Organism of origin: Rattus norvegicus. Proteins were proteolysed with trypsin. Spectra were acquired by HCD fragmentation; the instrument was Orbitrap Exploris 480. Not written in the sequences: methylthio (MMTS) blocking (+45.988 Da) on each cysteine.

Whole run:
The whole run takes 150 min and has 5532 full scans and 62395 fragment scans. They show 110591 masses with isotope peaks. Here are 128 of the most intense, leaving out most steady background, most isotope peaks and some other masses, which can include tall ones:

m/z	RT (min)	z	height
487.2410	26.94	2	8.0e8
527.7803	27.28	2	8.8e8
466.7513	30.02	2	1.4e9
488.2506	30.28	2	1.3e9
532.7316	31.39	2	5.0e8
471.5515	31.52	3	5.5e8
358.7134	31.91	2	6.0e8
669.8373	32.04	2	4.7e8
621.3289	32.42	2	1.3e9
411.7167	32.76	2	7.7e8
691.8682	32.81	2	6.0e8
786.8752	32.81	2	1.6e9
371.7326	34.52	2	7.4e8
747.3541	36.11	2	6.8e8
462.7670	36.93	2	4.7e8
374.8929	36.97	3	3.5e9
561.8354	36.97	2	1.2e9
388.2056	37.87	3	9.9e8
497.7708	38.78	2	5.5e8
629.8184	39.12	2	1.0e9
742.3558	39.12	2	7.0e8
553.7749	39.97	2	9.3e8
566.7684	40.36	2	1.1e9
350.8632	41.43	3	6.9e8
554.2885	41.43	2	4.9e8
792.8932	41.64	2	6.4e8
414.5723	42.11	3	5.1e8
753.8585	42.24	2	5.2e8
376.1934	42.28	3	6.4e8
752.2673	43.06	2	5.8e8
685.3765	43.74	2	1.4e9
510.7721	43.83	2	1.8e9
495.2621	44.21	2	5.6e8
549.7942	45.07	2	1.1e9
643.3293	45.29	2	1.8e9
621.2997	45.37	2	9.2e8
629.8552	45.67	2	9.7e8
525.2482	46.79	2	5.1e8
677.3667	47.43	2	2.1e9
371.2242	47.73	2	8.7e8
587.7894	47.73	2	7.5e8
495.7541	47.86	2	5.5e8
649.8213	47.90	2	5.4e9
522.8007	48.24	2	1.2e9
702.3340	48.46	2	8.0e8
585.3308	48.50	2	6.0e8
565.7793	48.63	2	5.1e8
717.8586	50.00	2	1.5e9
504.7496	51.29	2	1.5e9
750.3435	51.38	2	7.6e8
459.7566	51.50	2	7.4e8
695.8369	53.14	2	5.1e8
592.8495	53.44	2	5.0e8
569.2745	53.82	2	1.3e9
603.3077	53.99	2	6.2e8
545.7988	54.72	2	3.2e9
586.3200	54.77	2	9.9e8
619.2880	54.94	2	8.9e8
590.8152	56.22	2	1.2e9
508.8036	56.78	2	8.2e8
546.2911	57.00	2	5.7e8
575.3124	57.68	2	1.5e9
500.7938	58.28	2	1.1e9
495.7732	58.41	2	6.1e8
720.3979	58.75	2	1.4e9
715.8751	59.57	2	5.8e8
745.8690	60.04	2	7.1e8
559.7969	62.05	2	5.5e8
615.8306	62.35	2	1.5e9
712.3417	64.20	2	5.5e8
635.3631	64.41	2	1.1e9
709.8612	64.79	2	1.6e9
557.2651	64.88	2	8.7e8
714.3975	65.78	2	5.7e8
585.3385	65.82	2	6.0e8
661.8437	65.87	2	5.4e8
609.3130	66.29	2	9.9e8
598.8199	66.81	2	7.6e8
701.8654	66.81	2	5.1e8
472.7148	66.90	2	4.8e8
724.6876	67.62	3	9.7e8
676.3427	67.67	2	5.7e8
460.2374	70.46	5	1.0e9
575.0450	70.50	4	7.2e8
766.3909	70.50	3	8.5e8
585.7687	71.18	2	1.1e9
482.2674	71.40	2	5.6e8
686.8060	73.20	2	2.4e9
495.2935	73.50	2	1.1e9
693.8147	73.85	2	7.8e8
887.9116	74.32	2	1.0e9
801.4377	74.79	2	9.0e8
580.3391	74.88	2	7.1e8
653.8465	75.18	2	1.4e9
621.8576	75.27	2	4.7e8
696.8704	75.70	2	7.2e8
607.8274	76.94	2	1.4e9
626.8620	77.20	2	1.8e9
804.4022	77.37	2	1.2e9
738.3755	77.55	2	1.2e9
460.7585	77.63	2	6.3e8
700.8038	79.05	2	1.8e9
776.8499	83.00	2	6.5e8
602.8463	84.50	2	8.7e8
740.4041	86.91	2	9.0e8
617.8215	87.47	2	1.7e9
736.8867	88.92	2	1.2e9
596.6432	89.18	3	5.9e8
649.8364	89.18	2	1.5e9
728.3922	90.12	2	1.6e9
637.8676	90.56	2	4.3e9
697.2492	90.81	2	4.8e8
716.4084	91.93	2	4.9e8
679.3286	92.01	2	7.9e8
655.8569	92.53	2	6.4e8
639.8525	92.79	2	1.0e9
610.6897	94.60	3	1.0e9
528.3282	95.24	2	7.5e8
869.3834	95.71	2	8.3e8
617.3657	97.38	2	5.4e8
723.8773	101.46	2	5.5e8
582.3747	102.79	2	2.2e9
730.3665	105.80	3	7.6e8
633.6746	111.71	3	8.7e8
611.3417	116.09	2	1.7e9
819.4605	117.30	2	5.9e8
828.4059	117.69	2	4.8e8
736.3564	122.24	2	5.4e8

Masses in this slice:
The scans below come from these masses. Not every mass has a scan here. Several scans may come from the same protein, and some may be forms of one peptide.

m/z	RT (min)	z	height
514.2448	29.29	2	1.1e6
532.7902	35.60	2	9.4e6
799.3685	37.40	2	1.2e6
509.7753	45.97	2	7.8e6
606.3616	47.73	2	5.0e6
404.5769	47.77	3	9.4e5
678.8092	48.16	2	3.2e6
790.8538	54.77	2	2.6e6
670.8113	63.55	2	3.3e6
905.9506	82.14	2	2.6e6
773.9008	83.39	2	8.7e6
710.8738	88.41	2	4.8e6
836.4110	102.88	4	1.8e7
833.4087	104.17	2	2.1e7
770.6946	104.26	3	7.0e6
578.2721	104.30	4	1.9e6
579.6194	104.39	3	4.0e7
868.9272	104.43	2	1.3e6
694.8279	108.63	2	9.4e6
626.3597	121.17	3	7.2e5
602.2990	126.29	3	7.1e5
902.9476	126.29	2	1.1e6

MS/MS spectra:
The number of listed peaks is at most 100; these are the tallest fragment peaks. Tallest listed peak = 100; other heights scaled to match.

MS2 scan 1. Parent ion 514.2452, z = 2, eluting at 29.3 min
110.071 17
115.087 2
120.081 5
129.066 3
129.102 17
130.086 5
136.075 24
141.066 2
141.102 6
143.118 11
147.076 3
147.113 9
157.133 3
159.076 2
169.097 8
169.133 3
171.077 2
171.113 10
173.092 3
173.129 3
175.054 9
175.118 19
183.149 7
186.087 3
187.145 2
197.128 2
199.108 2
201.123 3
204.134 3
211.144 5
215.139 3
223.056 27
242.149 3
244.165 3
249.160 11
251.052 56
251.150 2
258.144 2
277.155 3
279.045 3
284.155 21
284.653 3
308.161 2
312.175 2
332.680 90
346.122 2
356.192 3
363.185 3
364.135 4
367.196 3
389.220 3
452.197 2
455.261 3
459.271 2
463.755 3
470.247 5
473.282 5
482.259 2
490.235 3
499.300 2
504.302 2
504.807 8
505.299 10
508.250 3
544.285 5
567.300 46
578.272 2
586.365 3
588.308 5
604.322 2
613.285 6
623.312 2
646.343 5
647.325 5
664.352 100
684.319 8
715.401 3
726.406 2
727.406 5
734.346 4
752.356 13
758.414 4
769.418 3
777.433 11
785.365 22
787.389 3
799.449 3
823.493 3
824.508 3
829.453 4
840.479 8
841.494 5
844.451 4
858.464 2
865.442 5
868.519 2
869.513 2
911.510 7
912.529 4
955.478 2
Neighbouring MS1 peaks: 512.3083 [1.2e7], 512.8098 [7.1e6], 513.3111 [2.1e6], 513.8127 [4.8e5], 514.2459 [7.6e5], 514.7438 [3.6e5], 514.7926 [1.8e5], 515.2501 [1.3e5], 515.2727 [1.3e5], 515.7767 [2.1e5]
Fragment matches: 664.352 (y6); 332.680 (y6^2); 251.052 (b2); 567.300 (y5); 223.056 (a2); 284.155 (y5^2); 175.118 (y1); 110.071 (imm. H); 777.433 (y7); 183.149 (int(LP-CO)); 470.247 (y4); 647.325 (y6-NH3); 646.343 (y6-H2O); 211.144 (int(LP)); 364.135 (b3); 389.220 (y7^2); 141.066 (int(GT-H2O)); 159.076 (int(GT)); 346.122 (b3-H2O); 312.175 (y2)
Top hit: TCLPPGTHR (prob. 99%)
Protein: Aminopeptidase-like 1 (Npepl1, A0A8I5Y6D5)
Probably mixed in: YLEQQYGK (2+, m/z 514.76): 147.113 (y1); 204.134 (y2); 277.155 (b2); 367.196 (y3); 623.312 (y5); 752.356 (y6); 865.442 (y7)

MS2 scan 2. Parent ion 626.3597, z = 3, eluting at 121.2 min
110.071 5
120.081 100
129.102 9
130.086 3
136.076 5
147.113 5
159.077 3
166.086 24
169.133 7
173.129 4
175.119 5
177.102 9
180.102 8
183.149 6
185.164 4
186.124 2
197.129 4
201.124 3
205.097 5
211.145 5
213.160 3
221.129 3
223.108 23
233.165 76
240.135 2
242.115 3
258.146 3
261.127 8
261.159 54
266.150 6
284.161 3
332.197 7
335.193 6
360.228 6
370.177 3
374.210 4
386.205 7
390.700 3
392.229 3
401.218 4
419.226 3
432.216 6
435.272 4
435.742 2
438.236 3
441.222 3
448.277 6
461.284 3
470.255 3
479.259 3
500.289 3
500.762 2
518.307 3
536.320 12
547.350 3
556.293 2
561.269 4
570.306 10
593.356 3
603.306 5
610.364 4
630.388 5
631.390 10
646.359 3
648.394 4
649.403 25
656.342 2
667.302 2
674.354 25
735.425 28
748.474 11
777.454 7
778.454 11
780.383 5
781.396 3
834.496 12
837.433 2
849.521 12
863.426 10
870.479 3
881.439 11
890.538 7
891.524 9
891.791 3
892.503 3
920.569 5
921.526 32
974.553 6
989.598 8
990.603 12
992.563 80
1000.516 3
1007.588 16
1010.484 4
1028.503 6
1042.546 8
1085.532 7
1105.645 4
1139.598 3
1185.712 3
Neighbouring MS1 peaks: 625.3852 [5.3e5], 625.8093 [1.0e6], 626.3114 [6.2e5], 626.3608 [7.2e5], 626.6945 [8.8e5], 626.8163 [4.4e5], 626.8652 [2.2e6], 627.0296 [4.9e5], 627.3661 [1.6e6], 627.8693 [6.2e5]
Fragment matches: 120.081 (imm. F); 674.354 (b7); 649.403 (y5); 1007.588 (y9); 536.320 (y4); 849.521 (y7); 748.474 (y6); 631.390 (y5-H2O); 261.127 (b2); 266.150 (int(PVS-H2O)); 175.119 (y1); 197.129 (b2-CH4SO); 435.272 (y3); 374.210 (b3); 870.479 (b9); 518.307 (y4-H2O); 258.146 (int(VSA)); 593.356 (y11-H2O^2); 284.161 (int(PVS)); 646.359 (a7); 240.135 (int(AAP)); 656.342 (b7-H2O)
Top hit: LM(ox)ITGAAPVSATVLTFLR (prob. 99%)
Protein: Long-chain-fatty-acid--CoA ligase 1 (Acsl1, P18163)
Probably mixed in: LFVLFGAEILK (2+, m/z 625.39): 147.113 (y1); 261.159 (b2); 360.228 (b3); 777.454 (y7); 890.538 (y8); 989.598 (y9)

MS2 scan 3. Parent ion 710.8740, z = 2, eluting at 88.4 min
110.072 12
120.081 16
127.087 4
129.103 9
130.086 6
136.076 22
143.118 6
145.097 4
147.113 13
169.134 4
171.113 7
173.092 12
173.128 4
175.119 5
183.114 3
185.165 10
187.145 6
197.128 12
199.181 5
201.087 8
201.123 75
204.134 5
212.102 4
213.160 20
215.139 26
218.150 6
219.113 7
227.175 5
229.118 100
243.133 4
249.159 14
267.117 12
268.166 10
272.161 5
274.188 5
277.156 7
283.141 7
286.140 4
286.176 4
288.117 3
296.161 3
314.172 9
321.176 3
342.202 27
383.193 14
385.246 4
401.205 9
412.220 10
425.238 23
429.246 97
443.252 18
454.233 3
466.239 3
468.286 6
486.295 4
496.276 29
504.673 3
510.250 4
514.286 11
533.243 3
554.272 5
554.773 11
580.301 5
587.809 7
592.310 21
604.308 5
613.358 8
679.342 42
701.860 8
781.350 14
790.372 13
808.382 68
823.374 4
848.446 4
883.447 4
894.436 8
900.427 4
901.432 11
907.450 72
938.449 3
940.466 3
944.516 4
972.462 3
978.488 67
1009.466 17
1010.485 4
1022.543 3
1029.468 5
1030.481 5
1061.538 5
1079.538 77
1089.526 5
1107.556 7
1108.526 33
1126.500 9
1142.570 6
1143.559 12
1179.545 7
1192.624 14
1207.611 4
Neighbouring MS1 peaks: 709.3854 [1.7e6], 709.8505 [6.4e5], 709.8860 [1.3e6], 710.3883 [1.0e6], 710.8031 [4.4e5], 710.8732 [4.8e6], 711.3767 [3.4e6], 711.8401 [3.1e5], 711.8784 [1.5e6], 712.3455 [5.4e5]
Fragment matches: 229.118 (b2); 429.246 (y4); 1079.538 (y10); 201.123 (a2); 907.450 (y8); 808.382 (y7); 978.488 (y9); 679.342 (y6); 496.276 (b5-H2O); 342.202 (b3); 215.139 (int(LT)); 425.238 (b4-H2O); 136.076 (imm. Y); 592.310 (y5); 443.252 (b4); 1192.624 (y11); 147.113 (y1); 790.372 (y7-H2O); 197.128 (int(LT-H2O)); 173.092 (int(TA)); 514.286 (b5); 268.166 (int(LTA-H2O)); 412.220 (y4-NH3); 129.103 (y1-H2O); 401.205 (int(TAVE)); 701.860 (precursor-H2O^2); 613.358 (b6); 283.141 (int(PNA)); 171.113 (int(AV)); 587.809 (y11-H2O^2); 143.118 (int(AV-CO)); 187.145 (int(LT-CO)); 130.086 (y1-NH3); 218.150 (y2); 199.181 (int(LL-CO)); 227.175 (int(LL)); 272.161 (int(TAV)); 145.097 (int(TA-CO)); 212.102 (int(PN)); 486.295 (a5); 286.176 (int(LTA)); 385.246 (int(LTAV)); 454.233 (y8^2)
Top hit: DLLTAVESYPNAK (prob. 99%)
Protein: Kynurenine 3-monooxygenase (Kmo, O88867)
Probably mixed in: EALVDLGEEFSGR (2+, m/z 711.35): 175.119 (y1); 201.087 (b2); 314.172 (b3); 466.239 (y4); 781.350 (y7); 894.436 (y8); 1108.526 (y10)

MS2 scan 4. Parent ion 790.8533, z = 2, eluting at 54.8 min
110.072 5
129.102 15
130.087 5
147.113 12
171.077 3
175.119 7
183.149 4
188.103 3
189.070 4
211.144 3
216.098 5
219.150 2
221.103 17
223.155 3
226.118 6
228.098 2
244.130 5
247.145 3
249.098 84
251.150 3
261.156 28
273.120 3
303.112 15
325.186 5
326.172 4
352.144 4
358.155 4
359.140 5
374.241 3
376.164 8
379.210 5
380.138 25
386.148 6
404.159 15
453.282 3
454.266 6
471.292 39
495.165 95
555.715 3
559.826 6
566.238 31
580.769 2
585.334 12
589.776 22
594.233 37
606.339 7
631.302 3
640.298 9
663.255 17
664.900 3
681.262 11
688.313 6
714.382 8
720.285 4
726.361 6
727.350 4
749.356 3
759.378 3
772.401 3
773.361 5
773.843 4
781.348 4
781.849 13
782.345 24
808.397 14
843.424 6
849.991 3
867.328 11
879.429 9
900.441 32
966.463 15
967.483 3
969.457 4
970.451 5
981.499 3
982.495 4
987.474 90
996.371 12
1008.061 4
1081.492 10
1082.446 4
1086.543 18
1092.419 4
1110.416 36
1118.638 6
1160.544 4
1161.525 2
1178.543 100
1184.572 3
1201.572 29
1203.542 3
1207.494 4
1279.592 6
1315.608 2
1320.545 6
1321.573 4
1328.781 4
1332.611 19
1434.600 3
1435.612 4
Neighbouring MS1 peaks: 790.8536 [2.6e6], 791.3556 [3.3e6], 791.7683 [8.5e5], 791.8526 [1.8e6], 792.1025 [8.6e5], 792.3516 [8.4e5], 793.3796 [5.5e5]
Fragment matches: 495.165 (b4); 987.474 (y9); 249.098 (b2); 471.292 (y4); 594.233 (b5); 1110.416 (b10); 900.441 (y8); 566.238 (a5); 1201.572 (y11); 261.156 (y2); 380.138 (b3); 782.345 (precursor-NH3^2); 1332.611 (y12); 1086.543 (y10); 221.103 (a2); 663.255 (b6-H2O); 129.102 (y1-H2O); 781.849 (precursor-H2O^2); 147.113 (y1); 585.334 (y5); 996.371 (b9); 681.262 (b6); 867.328 (b8); 714.382 (y6); 1320.545 (b12); 454.266 (y4-NH3); 843.424 (y7); 325.186 (int(NPL)); 970.451 (y9-NH3); 130.087 (y1-NH3); 244.130 (y2-NH3); 110.072 (imm. H); 969.457 (y9-H2O); 1435.612 (b13 iso1); 183.149 (int(PL-CO)); 352.144 (a3); 374.241 (y3); 453.282 (y4-H2O); 555.715 (b10^2); 211.144 (int(PL)); 1434.600 (b13)
Top hit: (pyro)-QHMDVSGEENPLNK (prob. 99%)
Protein: Aminopeptidase B (Rnpep, O09175)

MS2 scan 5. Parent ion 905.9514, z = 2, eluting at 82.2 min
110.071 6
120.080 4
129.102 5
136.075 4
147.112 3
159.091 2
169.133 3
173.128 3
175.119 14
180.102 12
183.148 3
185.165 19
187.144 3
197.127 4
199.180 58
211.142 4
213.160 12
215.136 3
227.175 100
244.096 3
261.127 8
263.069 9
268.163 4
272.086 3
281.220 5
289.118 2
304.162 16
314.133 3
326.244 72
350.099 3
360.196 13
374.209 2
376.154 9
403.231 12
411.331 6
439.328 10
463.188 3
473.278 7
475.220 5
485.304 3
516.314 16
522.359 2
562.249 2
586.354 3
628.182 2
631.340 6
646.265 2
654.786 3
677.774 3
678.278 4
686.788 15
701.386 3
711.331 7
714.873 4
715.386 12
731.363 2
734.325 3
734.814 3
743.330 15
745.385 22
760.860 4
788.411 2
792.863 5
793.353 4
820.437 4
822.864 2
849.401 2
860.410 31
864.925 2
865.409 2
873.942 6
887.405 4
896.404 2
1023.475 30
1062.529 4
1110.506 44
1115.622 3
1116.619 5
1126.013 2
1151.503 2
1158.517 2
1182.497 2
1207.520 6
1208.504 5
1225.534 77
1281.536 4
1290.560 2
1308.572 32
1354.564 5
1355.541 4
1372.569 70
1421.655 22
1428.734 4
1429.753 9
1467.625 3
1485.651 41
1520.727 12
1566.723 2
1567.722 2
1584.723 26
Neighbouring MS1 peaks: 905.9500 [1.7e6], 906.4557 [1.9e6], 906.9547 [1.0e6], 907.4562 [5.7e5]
Fragment matches: 227.175 (b2); 1225.534 (y10); 326.244 (b3); 1372.569 (y11); 199.180 (a2); 1110.506 (y9); 1485.651 (y12); 1308.572 (y11-CH4SO); 860.410 (y7); 1023.475 (y8); 1584.723 (y13); 1421.655 (y12-CH4SO); 745.385 (y6); 185.165 (int(IV-CO)); 304.162 (y2); 516.314 (y4); 686.788 (y11^2); 743.330 (y12^2); 175.119 (y1); 360.196 (int(VIM(ox))); 1520.727 (y13-CH4SO); 403.231 (y3); 213.160 (int(IV)); 439.328 (b4); 263.069 (int(M(ox)D)); 376.154 (int(IM(ox)D)); 261.127 (int(IM(ox))); 711.331 (y12-CH4SO^2); 473.278 (int(IVIM(ox))); 631.340 (y5); 411.331 (a4); 1207.520 (y10-H2O); 792.863 (y13^2); 475.220 (int(VIM(ox)D)); 1354.564 (y11-H2O); 1208.504 (y10-NH3); 678.278 (y11-NH3^2); 760.860 (y13-CH4SO^2); 136.075 (imm. Y); 1355.541 (y11-NH3); 701.386 (b6); 350.099 (int(M(ox)DS)); 734.814 (y12-NH3^2); 463.188 (int(IM(ox)DS)); 654.786 (y11-CH4SO^2); 734.325 (y12-H2O^2); 849.401 (y14^2); 1567.722 (y13-H2O iso1); 1566.723 (y13-H2O)
Top hit: IIVIM(ox)DSYDNDLVER (prob. 99%)
Protein: Long-chain-fatty-acid--CoA ligase 1 (Acsl1, P18163)

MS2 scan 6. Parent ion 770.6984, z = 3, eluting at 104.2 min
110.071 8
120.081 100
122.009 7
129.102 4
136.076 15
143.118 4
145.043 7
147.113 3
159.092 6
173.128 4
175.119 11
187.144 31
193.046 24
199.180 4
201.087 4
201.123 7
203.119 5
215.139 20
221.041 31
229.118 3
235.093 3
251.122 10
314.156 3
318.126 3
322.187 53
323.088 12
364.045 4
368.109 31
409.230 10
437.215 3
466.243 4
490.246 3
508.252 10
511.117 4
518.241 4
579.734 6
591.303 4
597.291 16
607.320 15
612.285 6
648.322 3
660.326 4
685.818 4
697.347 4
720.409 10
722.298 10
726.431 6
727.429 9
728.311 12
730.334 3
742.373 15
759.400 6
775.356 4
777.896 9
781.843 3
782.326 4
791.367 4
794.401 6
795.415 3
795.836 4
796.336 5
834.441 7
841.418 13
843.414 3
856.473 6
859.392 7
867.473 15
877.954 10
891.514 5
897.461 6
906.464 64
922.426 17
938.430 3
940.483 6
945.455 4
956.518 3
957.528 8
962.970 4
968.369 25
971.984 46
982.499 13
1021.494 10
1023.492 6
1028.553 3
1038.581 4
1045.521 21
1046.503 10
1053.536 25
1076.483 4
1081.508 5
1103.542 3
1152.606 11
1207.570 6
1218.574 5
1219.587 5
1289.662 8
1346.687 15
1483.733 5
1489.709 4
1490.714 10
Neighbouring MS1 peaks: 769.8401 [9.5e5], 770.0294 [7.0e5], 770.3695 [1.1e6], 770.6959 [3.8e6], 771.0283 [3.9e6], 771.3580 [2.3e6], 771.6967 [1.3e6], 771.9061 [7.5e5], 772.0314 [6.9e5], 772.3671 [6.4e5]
Fragment matches: 120.081 (imm. F); 906.464 (y17^2); 322.187 (y2); 971.984 (y18^2); 368.109 (b3); 221.041 (b2); 1053.536 (y9); 193.046 (a2); 1045.521 (y19^2); 607.320 (y5); 1346.687 (y12); 742.373 (y13^2); 867.473 (y7); 982.499 (y8); 175.119 (y1); 1152.606 (y10); 722.298 (b14^2); 720.409 (y6); 508.252 (y4); 877.954 (y16^2); 777.896 (y14^2); 110.071 (imm. H); 1289.662 (y11); 122.009 (a1); 201.123 (int(SL)); 834.441 (y15^2); 897.461 (y17-H2O^2); 579.734 (b11^2); 1483.733 (y13); 796.336 (b15^2 iso1); 173.128 (int(SL-CO)); 795.836 (b15^2); 697.347 (y19^3); 962.970 (y18-H2O^2); 437.215 (y3); 648.322 (y18^3); 490.246 (y4-H2O)
Top hit: CAFMGSLAHGHVADFLVADFR (prob. 99%)
Protein: Ketohexokinase (Khk, Q02974)

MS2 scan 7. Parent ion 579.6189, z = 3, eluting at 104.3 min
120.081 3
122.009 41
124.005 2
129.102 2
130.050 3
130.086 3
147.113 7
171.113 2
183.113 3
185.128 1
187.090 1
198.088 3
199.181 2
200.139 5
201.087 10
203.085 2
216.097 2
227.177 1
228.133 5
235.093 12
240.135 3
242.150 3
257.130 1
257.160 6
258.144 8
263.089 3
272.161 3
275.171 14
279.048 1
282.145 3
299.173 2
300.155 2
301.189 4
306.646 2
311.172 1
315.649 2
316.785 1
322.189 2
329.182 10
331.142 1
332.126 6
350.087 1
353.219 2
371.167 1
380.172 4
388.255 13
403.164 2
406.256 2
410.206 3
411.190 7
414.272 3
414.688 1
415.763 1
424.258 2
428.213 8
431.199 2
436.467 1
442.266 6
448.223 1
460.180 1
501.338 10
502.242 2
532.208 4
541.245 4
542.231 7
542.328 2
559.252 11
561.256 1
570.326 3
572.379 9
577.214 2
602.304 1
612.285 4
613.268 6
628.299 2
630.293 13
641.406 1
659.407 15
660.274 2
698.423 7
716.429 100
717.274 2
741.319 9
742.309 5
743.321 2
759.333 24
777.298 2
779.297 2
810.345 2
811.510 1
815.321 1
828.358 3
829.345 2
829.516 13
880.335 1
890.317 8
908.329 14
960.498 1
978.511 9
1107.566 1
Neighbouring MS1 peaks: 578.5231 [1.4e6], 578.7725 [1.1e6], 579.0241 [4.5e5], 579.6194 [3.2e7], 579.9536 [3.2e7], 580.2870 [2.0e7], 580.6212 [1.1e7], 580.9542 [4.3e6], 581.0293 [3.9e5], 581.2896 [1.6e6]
Fragment matches: 716.429 (y7); 759.333 (b7); 659.407 (y6); 908.329 (b8); 275.171 (y2); 630.293 (b6); 388.255 (y3); 829.516 (y8); 235.093 (int(CI-CO)); 559.252 (b5); 329.182 (int(IGSA)); 201.087 (int(AE)); 501.338 (y4); 572.379 (y5); 978.511 (y9); 741.319 (b7-H2O); 258.144 (y2-NH3); 890.317 (b8-H2O); 428.213 (b4); 411.190 (b4-NH3); 698.423 (y7-H2O); 542.231 (b5-NH3); 147.113 (y1); 332.126 (int(AEM)); 613.268 (b6-NH3); 257.160 (y2-H2O); 200.139 (a2); 228.133 (b2); 742.309 (b7-NH3); 612.285 (b6-H2O); 541.245 (b5-H2O); 198.088 (int(GSA-H2O)); 242.150 (int(IQ)); 272.161 (int(SAL)); 263.089 (int(CI)); 410.206 (b4-H2O); 130.086 (y1-NH3); 282.145 (b3-NH3); 129.102 (y1-H2O); 299.173 (b3); 216.097 (int(GSA)); 171.113 (int(VA)); 406.256 (y8-H2O^2); 203.085 (int(MA)); 403.164 (int(AEMA)); 300.155 (int(VAE)); 199.181 (int(LI-CO)); 960.498 (y9-H2O); 227.177 (int(LI)); 880.335 (a8); 185.128 (int(AL)); 811.510 (y8-H2O); 279.048 (int(EC))
Top hit: QVAEMAECIGSALIQK (prob. 99%)
Protein: Long-chain-fatty-acid--CoA ligase 1 (Acsl1, P18163)

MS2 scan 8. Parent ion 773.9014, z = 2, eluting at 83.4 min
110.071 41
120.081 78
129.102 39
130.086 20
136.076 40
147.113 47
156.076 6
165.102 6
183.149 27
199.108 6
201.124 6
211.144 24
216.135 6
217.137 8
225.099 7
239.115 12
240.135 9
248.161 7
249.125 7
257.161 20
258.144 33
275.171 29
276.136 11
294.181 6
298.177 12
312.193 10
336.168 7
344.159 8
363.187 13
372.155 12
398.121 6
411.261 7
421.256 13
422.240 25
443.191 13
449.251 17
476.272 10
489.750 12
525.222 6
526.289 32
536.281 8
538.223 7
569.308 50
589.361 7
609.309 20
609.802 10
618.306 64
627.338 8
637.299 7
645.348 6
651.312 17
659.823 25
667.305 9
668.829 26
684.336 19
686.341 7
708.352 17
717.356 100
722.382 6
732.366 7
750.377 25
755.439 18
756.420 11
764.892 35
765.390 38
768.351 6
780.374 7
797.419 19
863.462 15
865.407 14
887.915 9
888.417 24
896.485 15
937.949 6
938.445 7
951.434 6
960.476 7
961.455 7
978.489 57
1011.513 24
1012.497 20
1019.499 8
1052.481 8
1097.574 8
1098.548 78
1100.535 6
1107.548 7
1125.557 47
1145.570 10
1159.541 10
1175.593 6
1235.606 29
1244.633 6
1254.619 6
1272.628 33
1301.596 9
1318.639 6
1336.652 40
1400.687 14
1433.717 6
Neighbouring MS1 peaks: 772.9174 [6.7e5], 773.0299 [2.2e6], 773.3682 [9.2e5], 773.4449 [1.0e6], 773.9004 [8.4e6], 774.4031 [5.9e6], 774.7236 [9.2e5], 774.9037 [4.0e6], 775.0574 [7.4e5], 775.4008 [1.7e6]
Fragment matches: 717.356 (y12^2); 1098.548 (y9); 120.081 (imm. F); 618.306 (y10^2); 978.489 (b9); 569.308 (y4); 147.113 (y1); 1125.557 (b10); 110.071 (imm. H); 1336.652 (y11); 129.102 (y1-H2O); 765.390 (precursor-NH3^2); 764.892 (precursor-H2O^2); 258.144 (y2-NH3); 1272.628 (b11); 275.171 (y2); 1235.606 (y10); 183.149 (a2); 668.829 (y11^2); 422.240 (y3); 659.823 (y11-H2O^2); 750.377 (b7); 211.144 (b2); 1011.513 (y8); 130.086 (y1-NH3); 257.161 (y2-H2O); 797.419 (y6); 684.336 (y5); 449.251 (b4); 708.352 (y12-H2O^2); 651.312 (b6); 896.485 (y7); 863.462 (b8); 1400.687 (b12); 421.256 (a4); 489.750 (b9^2); 239.115 (int(TH)); 276.136 (int(FQ)); 312.193 (b3); 667.305 (y5-NH3); 536.281 (b5); 960.476 (b9-H2O); 1107.548 (b10-H2O); 732.366 (b7-H2O); 225.099 (int(HS)); 538.223 (int(PTHSD)); 637.299 (int(PTHSDV)); 336.168 (int(PTH)); 1254.619 (b11-H2O); 722.382 (a7); 199.108 (int(PT)); 1433.717 (y12); 1244.633 (a11); 1318.639 (y11-H2O); 294.181 (b3-H2O)
Top hit: LPTHSDVLDFFQK (prob. 99%)
Protein: Kynurenine 3-monooxygenase (Kmo, O88867)

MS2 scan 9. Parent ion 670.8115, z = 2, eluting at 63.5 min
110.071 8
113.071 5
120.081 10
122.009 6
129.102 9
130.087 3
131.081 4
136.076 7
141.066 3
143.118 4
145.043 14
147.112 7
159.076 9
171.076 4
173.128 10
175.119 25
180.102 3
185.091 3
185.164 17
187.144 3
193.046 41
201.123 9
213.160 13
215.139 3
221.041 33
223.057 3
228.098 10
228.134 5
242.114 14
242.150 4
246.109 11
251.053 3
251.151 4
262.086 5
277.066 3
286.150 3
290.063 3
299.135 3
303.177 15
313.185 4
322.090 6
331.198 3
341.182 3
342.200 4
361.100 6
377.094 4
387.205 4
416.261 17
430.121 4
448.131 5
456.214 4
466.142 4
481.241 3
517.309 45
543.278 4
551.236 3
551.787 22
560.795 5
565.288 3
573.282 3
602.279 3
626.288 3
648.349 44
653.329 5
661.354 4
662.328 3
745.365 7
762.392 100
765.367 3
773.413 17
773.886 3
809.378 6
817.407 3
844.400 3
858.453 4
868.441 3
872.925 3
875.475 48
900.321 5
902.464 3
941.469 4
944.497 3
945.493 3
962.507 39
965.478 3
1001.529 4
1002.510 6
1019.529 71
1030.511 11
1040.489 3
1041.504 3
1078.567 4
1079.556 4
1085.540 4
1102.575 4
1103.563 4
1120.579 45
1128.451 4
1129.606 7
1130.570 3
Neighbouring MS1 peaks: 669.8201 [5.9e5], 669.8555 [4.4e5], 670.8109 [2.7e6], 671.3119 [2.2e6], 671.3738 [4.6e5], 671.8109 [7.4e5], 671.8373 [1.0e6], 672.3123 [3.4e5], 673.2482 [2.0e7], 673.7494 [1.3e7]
Fragment matches: 762.392 (y6); 1019.529 (y9); 875.475 (y7); 1120.579 (y10); 517.309 (y4); 648.349 (y5); 193.046 (a2); 962.507 (y8); 221.041 (b2); 175.119 (y1); 551.787 (y10-H2O^2); 416.261 (y3); 303.177 (y2); 246.109 (int(TGS)); 228.098 (int(TGS-H2O)); 173.128 (int(SL-CO)); 159.076 (int(TG)); 201.123 (int(SL)); 745.365 (y6-NH3); 361.100 (b4-H2O); 322.090 (b3); 1002.510 (y9-NH3); 448.131 (b5-H2O); 228.134 (int(LN)); 560.795 (y10^2); 1102.575 (y10-H2O); 131.081 (int(TG-CO)); 242.150 (int(LQ)); 858.453 (y7-NH3); 466.142 (b5); 945.493 (y8-H2O iso1); 626.288 (y11-H2O^2); 251.053 (int(CT)); 286.150 (y2-NH3); 944.497 (y8-H2O); 187.144 (int(TL-CO)); 223.057 (int(CT-CO)); 215.139 (int(TL)); 141.066 (int(TG-H2O))
Top hit: ACTGSLNMTLQR (prob. 99%)
Protein: PDZ and LIM domain protein 5 (Pdlim5, Q62920)

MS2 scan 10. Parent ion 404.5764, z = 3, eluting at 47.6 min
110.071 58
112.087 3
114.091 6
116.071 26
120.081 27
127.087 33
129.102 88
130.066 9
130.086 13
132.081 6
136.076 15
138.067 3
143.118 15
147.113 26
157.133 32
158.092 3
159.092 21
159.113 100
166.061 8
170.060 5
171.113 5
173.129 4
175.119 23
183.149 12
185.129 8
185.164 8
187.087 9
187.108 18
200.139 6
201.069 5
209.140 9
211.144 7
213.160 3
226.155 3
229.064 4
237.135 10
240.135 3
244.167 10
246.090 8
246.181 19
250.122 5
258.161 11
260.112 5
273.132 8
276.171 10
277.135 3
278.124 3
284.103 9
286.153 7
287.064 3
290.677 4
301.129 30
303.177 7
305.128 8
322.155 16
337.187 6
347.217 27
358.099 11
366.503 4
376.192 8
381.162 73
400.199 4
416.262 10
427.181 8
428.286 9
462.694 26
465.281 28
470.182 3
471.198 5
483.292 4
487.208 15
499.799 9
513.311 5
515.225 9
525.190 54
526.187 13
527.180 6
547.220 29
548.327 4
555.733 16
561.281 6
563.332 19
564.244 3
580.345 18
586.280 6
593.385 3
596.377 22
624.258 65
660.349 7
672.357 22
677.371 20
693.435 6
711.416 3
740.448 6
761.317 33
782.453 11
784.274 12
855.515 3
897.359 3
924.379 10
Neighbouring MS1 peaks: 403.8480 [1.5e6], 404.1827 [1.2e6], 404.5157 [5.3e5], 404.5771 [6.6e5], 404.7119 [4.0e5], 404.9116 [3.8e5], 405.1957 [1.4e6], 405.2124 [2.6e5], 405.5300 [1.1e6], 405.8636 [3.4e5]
Fragment matches: 159.113 (a2); 120.081 (imm. F); 116.071 (y1); 187.108 (b2); 580.345 (y6); 244.167 (y2); 513.311 (y10^2); 290.677 (y6^2); 483.292 (y5); 711.416 (b7-H2O); 855.515 (y8); 226.155 (y2-H2O)
Top hit: SVGLFKPPAAKP (prob. 90%)
Protein: Similar to RIKEN cDNA 2010011I20 (Predicted), isoform CRA_a (Fam210b, F7FD17)
Probably mixed in: VWYHVCSNR (3+, m/z 403.85): 175.119 (y1); 286.153 (b2); 376.192 (y3); 525.190 (y4); 586.280 (b4); 624.258 (y5); 761.317 (y6); 924.379 (y7)

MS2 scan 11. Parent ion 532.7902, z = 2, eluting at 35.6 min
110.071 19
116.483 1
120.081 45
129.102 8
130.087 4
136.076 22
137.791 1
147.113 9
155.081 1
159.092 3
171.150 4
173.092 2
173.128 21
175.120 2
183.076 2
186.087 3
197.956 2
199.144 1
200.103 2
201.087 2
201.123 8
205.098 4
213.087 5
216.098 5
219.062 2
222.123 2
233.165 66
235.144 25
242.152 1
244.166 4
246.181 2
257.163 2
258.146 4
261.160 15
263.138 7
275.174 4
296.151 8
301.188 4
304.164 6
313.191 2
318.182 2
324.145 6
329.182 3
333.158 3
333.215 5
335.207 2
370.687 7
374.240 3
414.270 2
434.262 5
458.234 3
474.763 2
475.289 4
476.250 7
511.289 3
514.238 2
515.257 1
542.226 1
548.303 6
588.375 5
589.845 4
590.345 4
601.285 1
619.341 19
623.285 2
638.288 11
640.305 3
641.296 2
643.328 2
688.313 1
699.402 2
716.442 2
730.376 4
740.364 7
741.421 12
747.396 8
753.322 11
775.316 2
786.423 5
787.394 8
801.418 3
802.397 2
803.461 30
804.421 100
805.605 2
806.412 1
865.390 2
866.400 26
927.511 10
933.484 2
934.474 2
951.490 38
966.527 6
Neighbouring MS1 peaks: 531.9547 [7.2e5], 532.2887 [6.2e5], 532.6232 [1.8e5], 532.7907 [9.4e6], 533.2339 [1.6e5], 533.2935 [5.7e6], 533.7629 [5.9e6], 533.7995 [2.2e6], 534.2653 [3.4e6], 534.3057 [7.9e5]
Fragment matches: 804.421 (y8); 233.165 (a2); 120.081 (imm. F); 951.490 (y9); 619.341 (y6); 261.160 (b2); 147.113 (y1); 787.394 (y8-NH3); 747.396 (y7); 129.102 (y1-H2O); 476.250 (y9^2); 548.303 (y5); 333.215 (y3); 434.262 (y4); 216.098 (int(NT)); 730.376 (y7-NH3); 130.087 (y1-NH3); 205.098 (int(FG)); 333.158 (int(FGQ)); 186.087 (int(GQ)); 934.474 (y9-NH3); 200.103 (int(QA)); 246.181 (y2); 933.484 (y9-H2O); 318.182 (b3)
Top hit: IFGQANTSVK (prob. 99%)
Protein: Long-chain-fatty-acid--CoA ligase 1 (Acsl1, P18163)

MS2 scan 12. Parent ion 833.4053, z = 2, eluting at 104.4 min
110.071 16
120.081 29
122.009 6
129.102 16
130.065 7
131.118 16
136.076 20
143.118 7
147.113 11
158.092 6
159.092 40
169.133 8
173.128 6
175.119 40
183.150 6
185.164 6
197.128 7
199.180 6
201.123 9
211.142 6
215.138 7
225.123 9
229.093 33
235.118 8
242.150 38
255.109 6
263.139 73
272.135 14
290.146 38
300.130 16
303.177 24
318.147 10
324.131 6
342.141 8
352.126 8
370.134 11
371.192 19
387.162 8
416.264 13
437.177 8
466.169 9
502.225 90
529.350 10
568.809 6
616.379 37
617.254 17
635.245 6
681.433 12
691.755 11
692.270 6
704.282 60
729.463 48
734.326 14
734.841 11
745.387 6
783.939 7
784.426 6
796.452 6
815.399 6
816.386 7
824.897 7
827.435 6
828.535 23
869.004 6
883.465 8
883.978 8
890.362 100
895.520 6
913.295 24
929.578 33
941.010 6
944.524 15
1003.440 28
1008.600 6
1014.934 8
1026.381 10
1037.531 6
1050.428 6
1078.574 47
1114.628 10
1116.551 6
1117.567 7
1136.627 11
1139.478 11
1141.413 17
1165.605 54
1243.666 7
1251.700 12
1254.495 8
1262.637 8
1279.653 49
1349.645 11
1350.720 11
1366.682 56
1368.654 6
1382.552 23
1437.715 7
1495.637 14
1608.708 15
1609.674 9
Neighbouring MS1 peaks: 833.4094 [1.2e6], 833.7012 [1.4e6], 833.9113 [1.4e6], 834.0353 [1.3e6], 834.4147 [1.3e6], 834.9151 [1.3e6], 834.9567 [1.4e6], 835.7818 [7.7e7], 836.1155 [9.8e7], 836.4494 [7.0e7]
Fragment matches: 1366.682 (y13); 1165.605 (y11); 1279.653 (y12); 729.463 (y7); 1078.574 (y10); 175.119 (y1); 242.150 (int(LGA)); 616.379 (y6); 929.578 (y9); 229.093 (b3); 303.177 (y3); 828.535 (y8); 300.130 (b4); 272.135 (a4); 416.264 (y4); 370.134 (b5-NH3); 1349.645 (y13-NH3); 529.350 (y5); 387.162 (b5); 1262.637 (y12-NH3); 824.897 (precursor-NH3^2); 1437.715 (y14); 1050.428 (b11); 158.092 (y1-NH3)
Top hit: GGNASNSCTVLSLLGAR (prob. 99%)
Protein: Ketohexokinase (Khk, Q02974)

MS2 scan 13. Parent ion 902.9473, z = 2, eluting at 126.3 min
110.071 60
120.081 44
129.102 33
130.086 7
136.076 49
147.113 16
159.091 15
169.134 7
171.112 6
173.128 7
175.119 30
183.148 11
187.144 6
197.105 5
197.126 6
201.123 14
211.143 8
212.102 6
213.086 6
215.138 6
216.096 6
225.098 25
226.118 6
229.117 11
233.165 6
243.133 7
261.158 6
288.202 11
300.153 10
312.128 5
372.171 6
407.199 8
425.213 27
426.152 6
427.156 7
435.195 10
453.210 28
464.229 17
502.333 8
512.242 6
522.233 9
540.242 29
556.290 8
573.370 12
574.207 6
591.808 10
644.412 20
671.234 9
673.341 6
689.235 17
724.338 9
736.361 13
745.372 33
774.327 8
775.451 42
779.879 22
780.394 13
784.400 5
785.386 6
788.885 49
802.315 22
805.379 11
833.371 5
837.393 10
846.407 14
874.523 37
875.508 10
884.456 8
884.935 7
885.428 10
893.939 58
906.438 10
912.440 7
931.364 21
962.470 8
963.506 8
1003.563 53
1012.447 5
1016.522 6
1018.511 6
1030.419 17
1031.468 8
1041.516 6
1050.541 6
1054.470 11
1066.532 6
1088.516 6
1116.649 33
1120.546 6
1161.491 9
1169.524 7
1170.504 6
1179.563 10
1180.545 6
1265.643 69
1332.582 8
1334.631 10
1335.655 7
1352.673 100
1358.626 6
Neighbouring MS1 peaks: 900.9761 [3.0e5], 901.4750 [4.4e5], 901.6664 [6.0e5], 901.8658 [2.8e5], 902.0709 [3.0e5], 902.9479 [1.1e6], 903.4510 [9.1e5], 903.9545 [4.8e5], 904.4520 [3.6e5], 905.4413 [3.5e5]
Fragment matches: 1352.673 (y12); 1265.643 (y11); 110.071 (imm. H); 893.939 (precursor-H2O^2); 1003.563 (y9); 788.885 (y14^2); 775.451 (y7); 874.523 (y8); 1116.649 (y10); 745.372 (y13^2); 175.119 (y1); 540.242 (b5); 453.210 (b4); 425.213 (a4); 225.098 (int(SH)); 779.879 (y14-H2O^2); 802.315 (b7); 931.364 (b8); 644.412 (y6); 689.235 (b6); 1030.419 (b9); 846.407 (y15^2); 201.123 (a2); 736.361 (y13-H2O^2); 573.370 (y5); 288.202 (y2); 229.117 (b2); 837.393 (y15-H2O^2); 435.195 (b4-H2O); 522.233 (b5-H2O); 671.234 (b6-H2O); 1161.491 (b10); 502.333 (y4); 774.327 (a7); 427.156 (int(DSHS)); 243.133 (int(LE)); 1335.655 (y12-NH3); 187.144 (int(TL-CO)); 215.138 (int(TL)); 197.105 (int(SH-CO))
Top hit: LDSHSCLEVMAATLLR (prob. 99%)
Protein: Aminopeptidase B (Rnpep, O09175)

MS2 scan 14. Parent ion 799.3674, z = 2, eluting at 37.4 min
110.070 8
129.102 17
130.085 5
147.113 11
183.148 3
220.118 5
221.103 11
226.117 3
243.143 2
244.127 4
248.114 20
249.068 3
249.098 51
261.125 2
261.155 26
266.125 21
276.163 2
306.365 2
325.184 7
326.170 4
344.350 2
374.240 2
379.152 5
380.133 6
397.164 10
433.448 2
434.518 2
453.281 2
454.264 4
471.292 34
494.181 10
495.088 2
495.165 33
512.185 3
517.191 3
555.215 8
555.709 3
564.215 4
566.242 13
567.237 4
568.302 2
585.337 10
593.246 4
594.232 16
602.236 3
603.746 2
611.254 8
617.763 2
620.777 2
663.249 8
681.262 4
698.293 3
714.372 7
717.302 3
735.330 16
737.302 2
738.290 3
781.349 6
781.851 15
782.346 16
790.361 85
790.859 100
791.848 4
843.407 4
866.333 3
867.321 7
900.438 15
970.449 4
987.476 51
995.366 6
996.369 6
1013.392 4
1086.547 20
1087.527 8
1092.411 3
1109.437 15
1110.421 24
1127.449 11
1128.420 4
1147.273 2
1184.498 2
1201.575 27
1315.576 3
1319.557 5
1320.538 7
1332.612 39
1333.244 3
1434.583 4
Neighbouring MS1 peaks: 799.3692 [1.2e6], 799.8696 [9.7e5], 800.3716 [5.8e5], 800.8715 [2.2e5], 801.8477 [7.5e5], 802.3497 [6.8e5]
Against scan 4, this peptide measures about 17.03 Da heavier. Recurring here: scan 4's y5, y6, y7, y8, y9, y10, y11 and y12. Moved by the same mass: scan 4's b2 to 266.125, b3 to 397.164, b4 to 512.185, b5 to 611.254, b6 to 698.293.
Fragment matches: 790.859 (precursor-NH3^2); 790.361 (precursor-H2O^2); 249.098 (b2-NH3); 987.476 (y9); 1332.612 (y12); 471.292 (y4); 495.165 (b4-NH3); 1201.575 (y11); 261.155 (y2); 1110.421 (b10-NH3); 266.125 (b2); 248.114 (b2-H2O); 1086.547 (y10); 129.102 (y1-H2O); 735.330 (y13^2); 594.232 (b5-NH3); 900.438 (y8); 1109.437 (b10-H2O); 1127.449 (b10); 147.113 (y1); 585.337 (y5); 494.181 (b4-H2O); 397.164 (b3); 555.215 (b10-H2O^2); 110.070 (imm. H); 611.254 (b5); 867.321 (b8-NH3); 1320.538 (b12-NH3); 714.372 (y6); 380.133 (b3-NH3); 996.369 (b9-NH3); 1319.557 (b12-H2O); 379.152 (b3-H2O); 130.085 (y1-NH3); 593.246 (b5-H2O); 244.127 (y2-NH3); 681.262 (b6-NH3); 1434.583 (b13-NH3); 454.264 (y4-NH3); 1013.392 (b9); 564.215 (b10^2); 843.407 (y7); 970.449 (y9-NH3); 717.302 (b13-H2O^2); 866.333 (b8-H2O); 1315.576 (y12-NH3); 555.709 (b10-NH3^2); 738.290 (b7-NH3); 512.185 (b4); 698.293 (b6); 737.302 (b7-H2O); 568.302 (y5-NH3); 453.281 (y4-H2O); 603.746 (b11-H2O^2); 243.143 (y2-H2O); 374.240 (y3)
Top hit: QHMDVSGEENPLNK (prob. 99%)
Protein: Aminopeptidase B (Rnpep, O09175)

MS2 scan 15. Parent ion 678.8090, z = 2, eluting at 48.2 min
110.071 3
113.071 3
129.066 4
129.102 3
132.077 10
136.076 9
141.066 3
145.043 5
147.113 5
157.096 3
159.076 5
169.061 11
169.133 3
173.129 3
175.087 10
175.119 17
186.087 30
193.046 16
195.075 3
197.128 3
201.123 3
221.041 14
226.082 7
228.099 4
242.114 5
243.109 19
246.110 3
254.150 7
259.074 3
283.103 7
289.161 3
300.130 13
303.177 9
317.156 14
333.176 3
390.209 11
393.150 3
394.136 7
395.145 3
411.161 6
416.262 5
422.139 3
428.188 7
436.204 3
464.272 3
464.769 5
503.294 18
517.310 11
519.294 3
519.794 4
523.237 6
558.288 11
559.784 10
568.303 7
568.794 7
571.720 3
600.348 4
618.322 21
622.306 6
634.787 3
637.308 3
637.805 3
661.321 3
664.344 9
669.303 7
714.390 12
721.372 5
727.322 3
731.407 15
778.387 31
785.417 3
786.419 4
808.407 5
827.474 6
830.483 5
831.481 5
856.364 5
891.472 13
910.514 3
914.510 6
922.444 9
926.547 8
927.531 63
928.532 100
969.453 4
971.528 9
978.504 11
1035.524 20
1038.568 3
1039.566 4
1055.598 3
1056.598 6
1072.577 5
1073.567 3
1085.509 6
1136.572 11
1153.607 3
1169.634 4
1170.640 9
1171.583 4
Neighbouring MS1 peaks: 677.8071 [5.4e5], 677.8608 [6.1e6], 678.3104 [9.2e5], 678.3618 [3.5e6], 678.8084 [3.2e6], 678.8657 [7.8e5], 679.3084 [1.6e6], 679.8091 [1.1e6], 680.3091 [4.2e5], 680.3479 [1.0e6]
Against scan 9, the neutral mass is about 15.99 Da heavier. Recurring here: scan 9's b2, y1, y2, y3 and y4. Shifted by that mass: that scan's y5 to 664.344, y6 to 778.387, y7 to 891.472, y8 to 978.504, y9 to 1035.524.
Fragment matches: 778.387 (y6); 1035.524 (y9); 175.119 (y1); 193.046 (a2); 221.041 (b2); 891.472 (y7); 714.390 (y6-CH4SO); 978.504 (y8); 1136.572 (y10); 517.310 (y4); 559.784 (y10-H2O^2); 303.177 (y2); 971.528 (y9-CH4SO); 664.344 (y5); 568.794 (y10^2); 827.474 (y7-CH4SO); 914.510 (y8-CH4SO); 1072.577 (y10-CH4SO); 416.262 (y3); 600.348 (y5-CH4SO); 228.099 (int(TGS-H2O)); 246.110 (int(TGS))
Top hit: ACTGSLNM(ox)TLQR (prob. 99%)
Protein: PDZ and LIM domain protein 5 (Pdlim5, Q62920)
Probably mixed in: GQNQPVLNITNR (2+, m/z 677.37): 186.087 (b2); 289.161 (y2); 300.130 (b3); 390.209 (y3); 428.188 (b4); 503.294 (y4); 926.547 (y8)

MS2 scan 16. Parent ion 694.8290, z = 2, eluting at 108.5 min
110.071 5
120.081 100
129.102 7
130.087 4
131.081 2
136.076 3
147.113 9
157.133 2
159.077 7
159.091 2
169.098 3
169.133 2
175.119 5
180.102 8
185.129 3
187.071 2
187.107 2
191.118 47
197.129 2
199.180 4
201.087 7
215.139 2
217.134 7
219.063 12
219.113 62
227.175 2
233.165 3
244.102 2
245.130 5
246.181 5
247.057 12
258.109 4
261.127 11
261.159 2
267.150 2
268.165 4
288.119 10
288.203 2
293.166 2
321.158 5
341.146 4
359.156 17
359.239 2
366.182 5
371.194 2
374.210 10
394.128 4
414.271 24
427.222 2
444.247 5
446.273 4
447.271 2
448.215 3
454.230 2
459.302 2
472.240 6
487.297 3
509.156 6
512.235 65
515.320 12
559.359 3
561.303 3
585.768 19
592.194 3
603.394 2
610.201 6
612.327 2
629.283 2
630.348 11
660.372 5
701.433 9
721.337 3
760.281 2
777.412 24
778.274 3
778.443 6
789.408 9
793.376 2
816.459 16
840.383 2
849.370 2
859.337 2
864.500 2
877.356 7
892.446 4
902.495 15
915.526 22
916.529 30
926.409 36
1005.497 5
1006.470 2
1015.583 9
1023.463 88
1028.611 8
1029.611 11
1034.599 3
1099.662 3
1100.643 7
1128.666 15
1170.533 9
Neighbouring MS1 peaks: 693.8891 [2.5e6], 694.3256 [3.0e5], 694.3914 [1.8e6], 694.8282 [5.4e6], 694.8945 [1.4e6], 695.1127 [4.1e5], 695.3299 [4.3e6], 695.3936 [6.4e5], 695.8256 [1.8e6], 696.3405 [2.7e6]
Fragment matches: 120.081 (imm. F); 1023.463 (y9); 512.235 (y9^2); 219.113 (b2); 191.118 (a2); 926.409 (y8); 414.271 (y4); 777.412 (y7); 585.768 (y10^2); 219.063 (int(PC-CO)); 247.057 (int(PC)); 515.320 (y5); 630.348 (y6); 1170.533 (y10); 147.113 (y1); 129.102 (y1-H2O); 217.134 (int(FP-CO)); 610.201 (int(PCFDT)); 509.156 (int(PCFD)); 246.181 (y2); 366.182 (b3); 245.130 (int(FP)); 130.087 (y1-NH3); 394.128 (int(FPC)); 268.165 (int(PAV)); 169.098 (int(PA))
Top hit: AFFPCFDTPAVK (prob. 99%)
Protein: Aminopeptidase B (Rnpep, O09175)
Probably mixed in: TGEAIVDAALSALR (2+, m/z 693.89): 159.077 (b2); 175.119 (y1); 288.119 (b3); 288.203 (y2); 359.156 (b4); 359.239 (y3); 446.273 (y4); 472.240 (b5); 559.359 (y5); 701.433 (y7); 816.459 (y8); 915.526 (y9); 1028.611 (y10)

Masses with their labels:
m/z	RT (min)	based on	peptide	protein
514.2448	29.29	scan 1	TCLPPGTHR	Npepl1
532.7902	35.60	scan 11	IFGQANTSVK	Acsl1
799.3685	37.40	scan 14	QHMDVSGEENPLNK	Rnpep
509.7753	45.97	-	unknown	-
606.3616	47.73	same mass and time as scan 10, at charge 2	SVGLFKPPAAKP	Fam210b
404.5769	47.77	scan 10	SVGLFKPPAAKP	Fam210b
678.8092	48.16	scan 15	ACTGSLNM(ox)TLQR	Pdlim5
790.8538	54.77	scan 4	(pyro)-QHMDVSGEENPLNK	Rnpep
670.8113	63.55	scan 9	ACTGSLNMTLQR	Pdlim5
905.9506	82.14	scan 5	IIVIM(ox)DSYDNDLVER	Acsl1
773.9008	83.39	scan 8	LPTHSDVLDFFQK	Kmo
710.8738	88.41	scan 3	DLLTAVESYPNAK	Kmo
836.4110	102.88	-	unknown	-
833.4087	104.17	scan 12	GGNASNSCTVLSLLGAR	Khk
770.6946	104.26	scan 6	CAFMGSLAHGHVADFLVADFR	Khk
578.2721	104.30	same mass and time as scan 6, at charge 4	CAFMGSLAHGHVADFLVADFR	Khk
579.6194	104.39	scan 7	QVAEMAECIGSALIQK	Acsl1
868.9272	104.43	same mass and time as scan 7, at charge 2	QVAEMAECIGSALIQK	Acsl1
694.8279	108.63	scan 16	AFFPCFDTPAVK	Rnpep
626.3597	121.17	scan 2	LM(ox)ITGAAPVSATVLTFLR	Acsl1
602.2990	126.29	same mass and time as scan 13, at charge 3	LDSHSCLEVMAATLLR	Rnpep
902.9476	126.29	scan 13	LDSHSCLEVMAATLLR	Rnpep

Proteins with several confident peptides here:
- Scans 2, 5, 7 and 11: 4 peptides of Long-chain-fatty-acid--CoA ligase 1 (Acsl1, P18163). These scans cover residues 126-141, 224-238, 378-387 and 431-448 of its 699 residues.
- Scans 3 and 8: 2 peptides of Kynurenine 3-monooxygenase (Kmo, O88867). These scans cover residues 117-129 and 247-259 of its 478 residues.
- Scans 4, 13, 14 and 16: 3 peptides of Aminopeptidase B (Rnpep, O09175). These scans cover residues 80-95, 177-188 and 381-394 of its 650 residues.
- Scans 6 and 12: 2 peptides of Ketohexokinase (Khk, Q02974). These scans cover residues 40-77 of its 298 residues.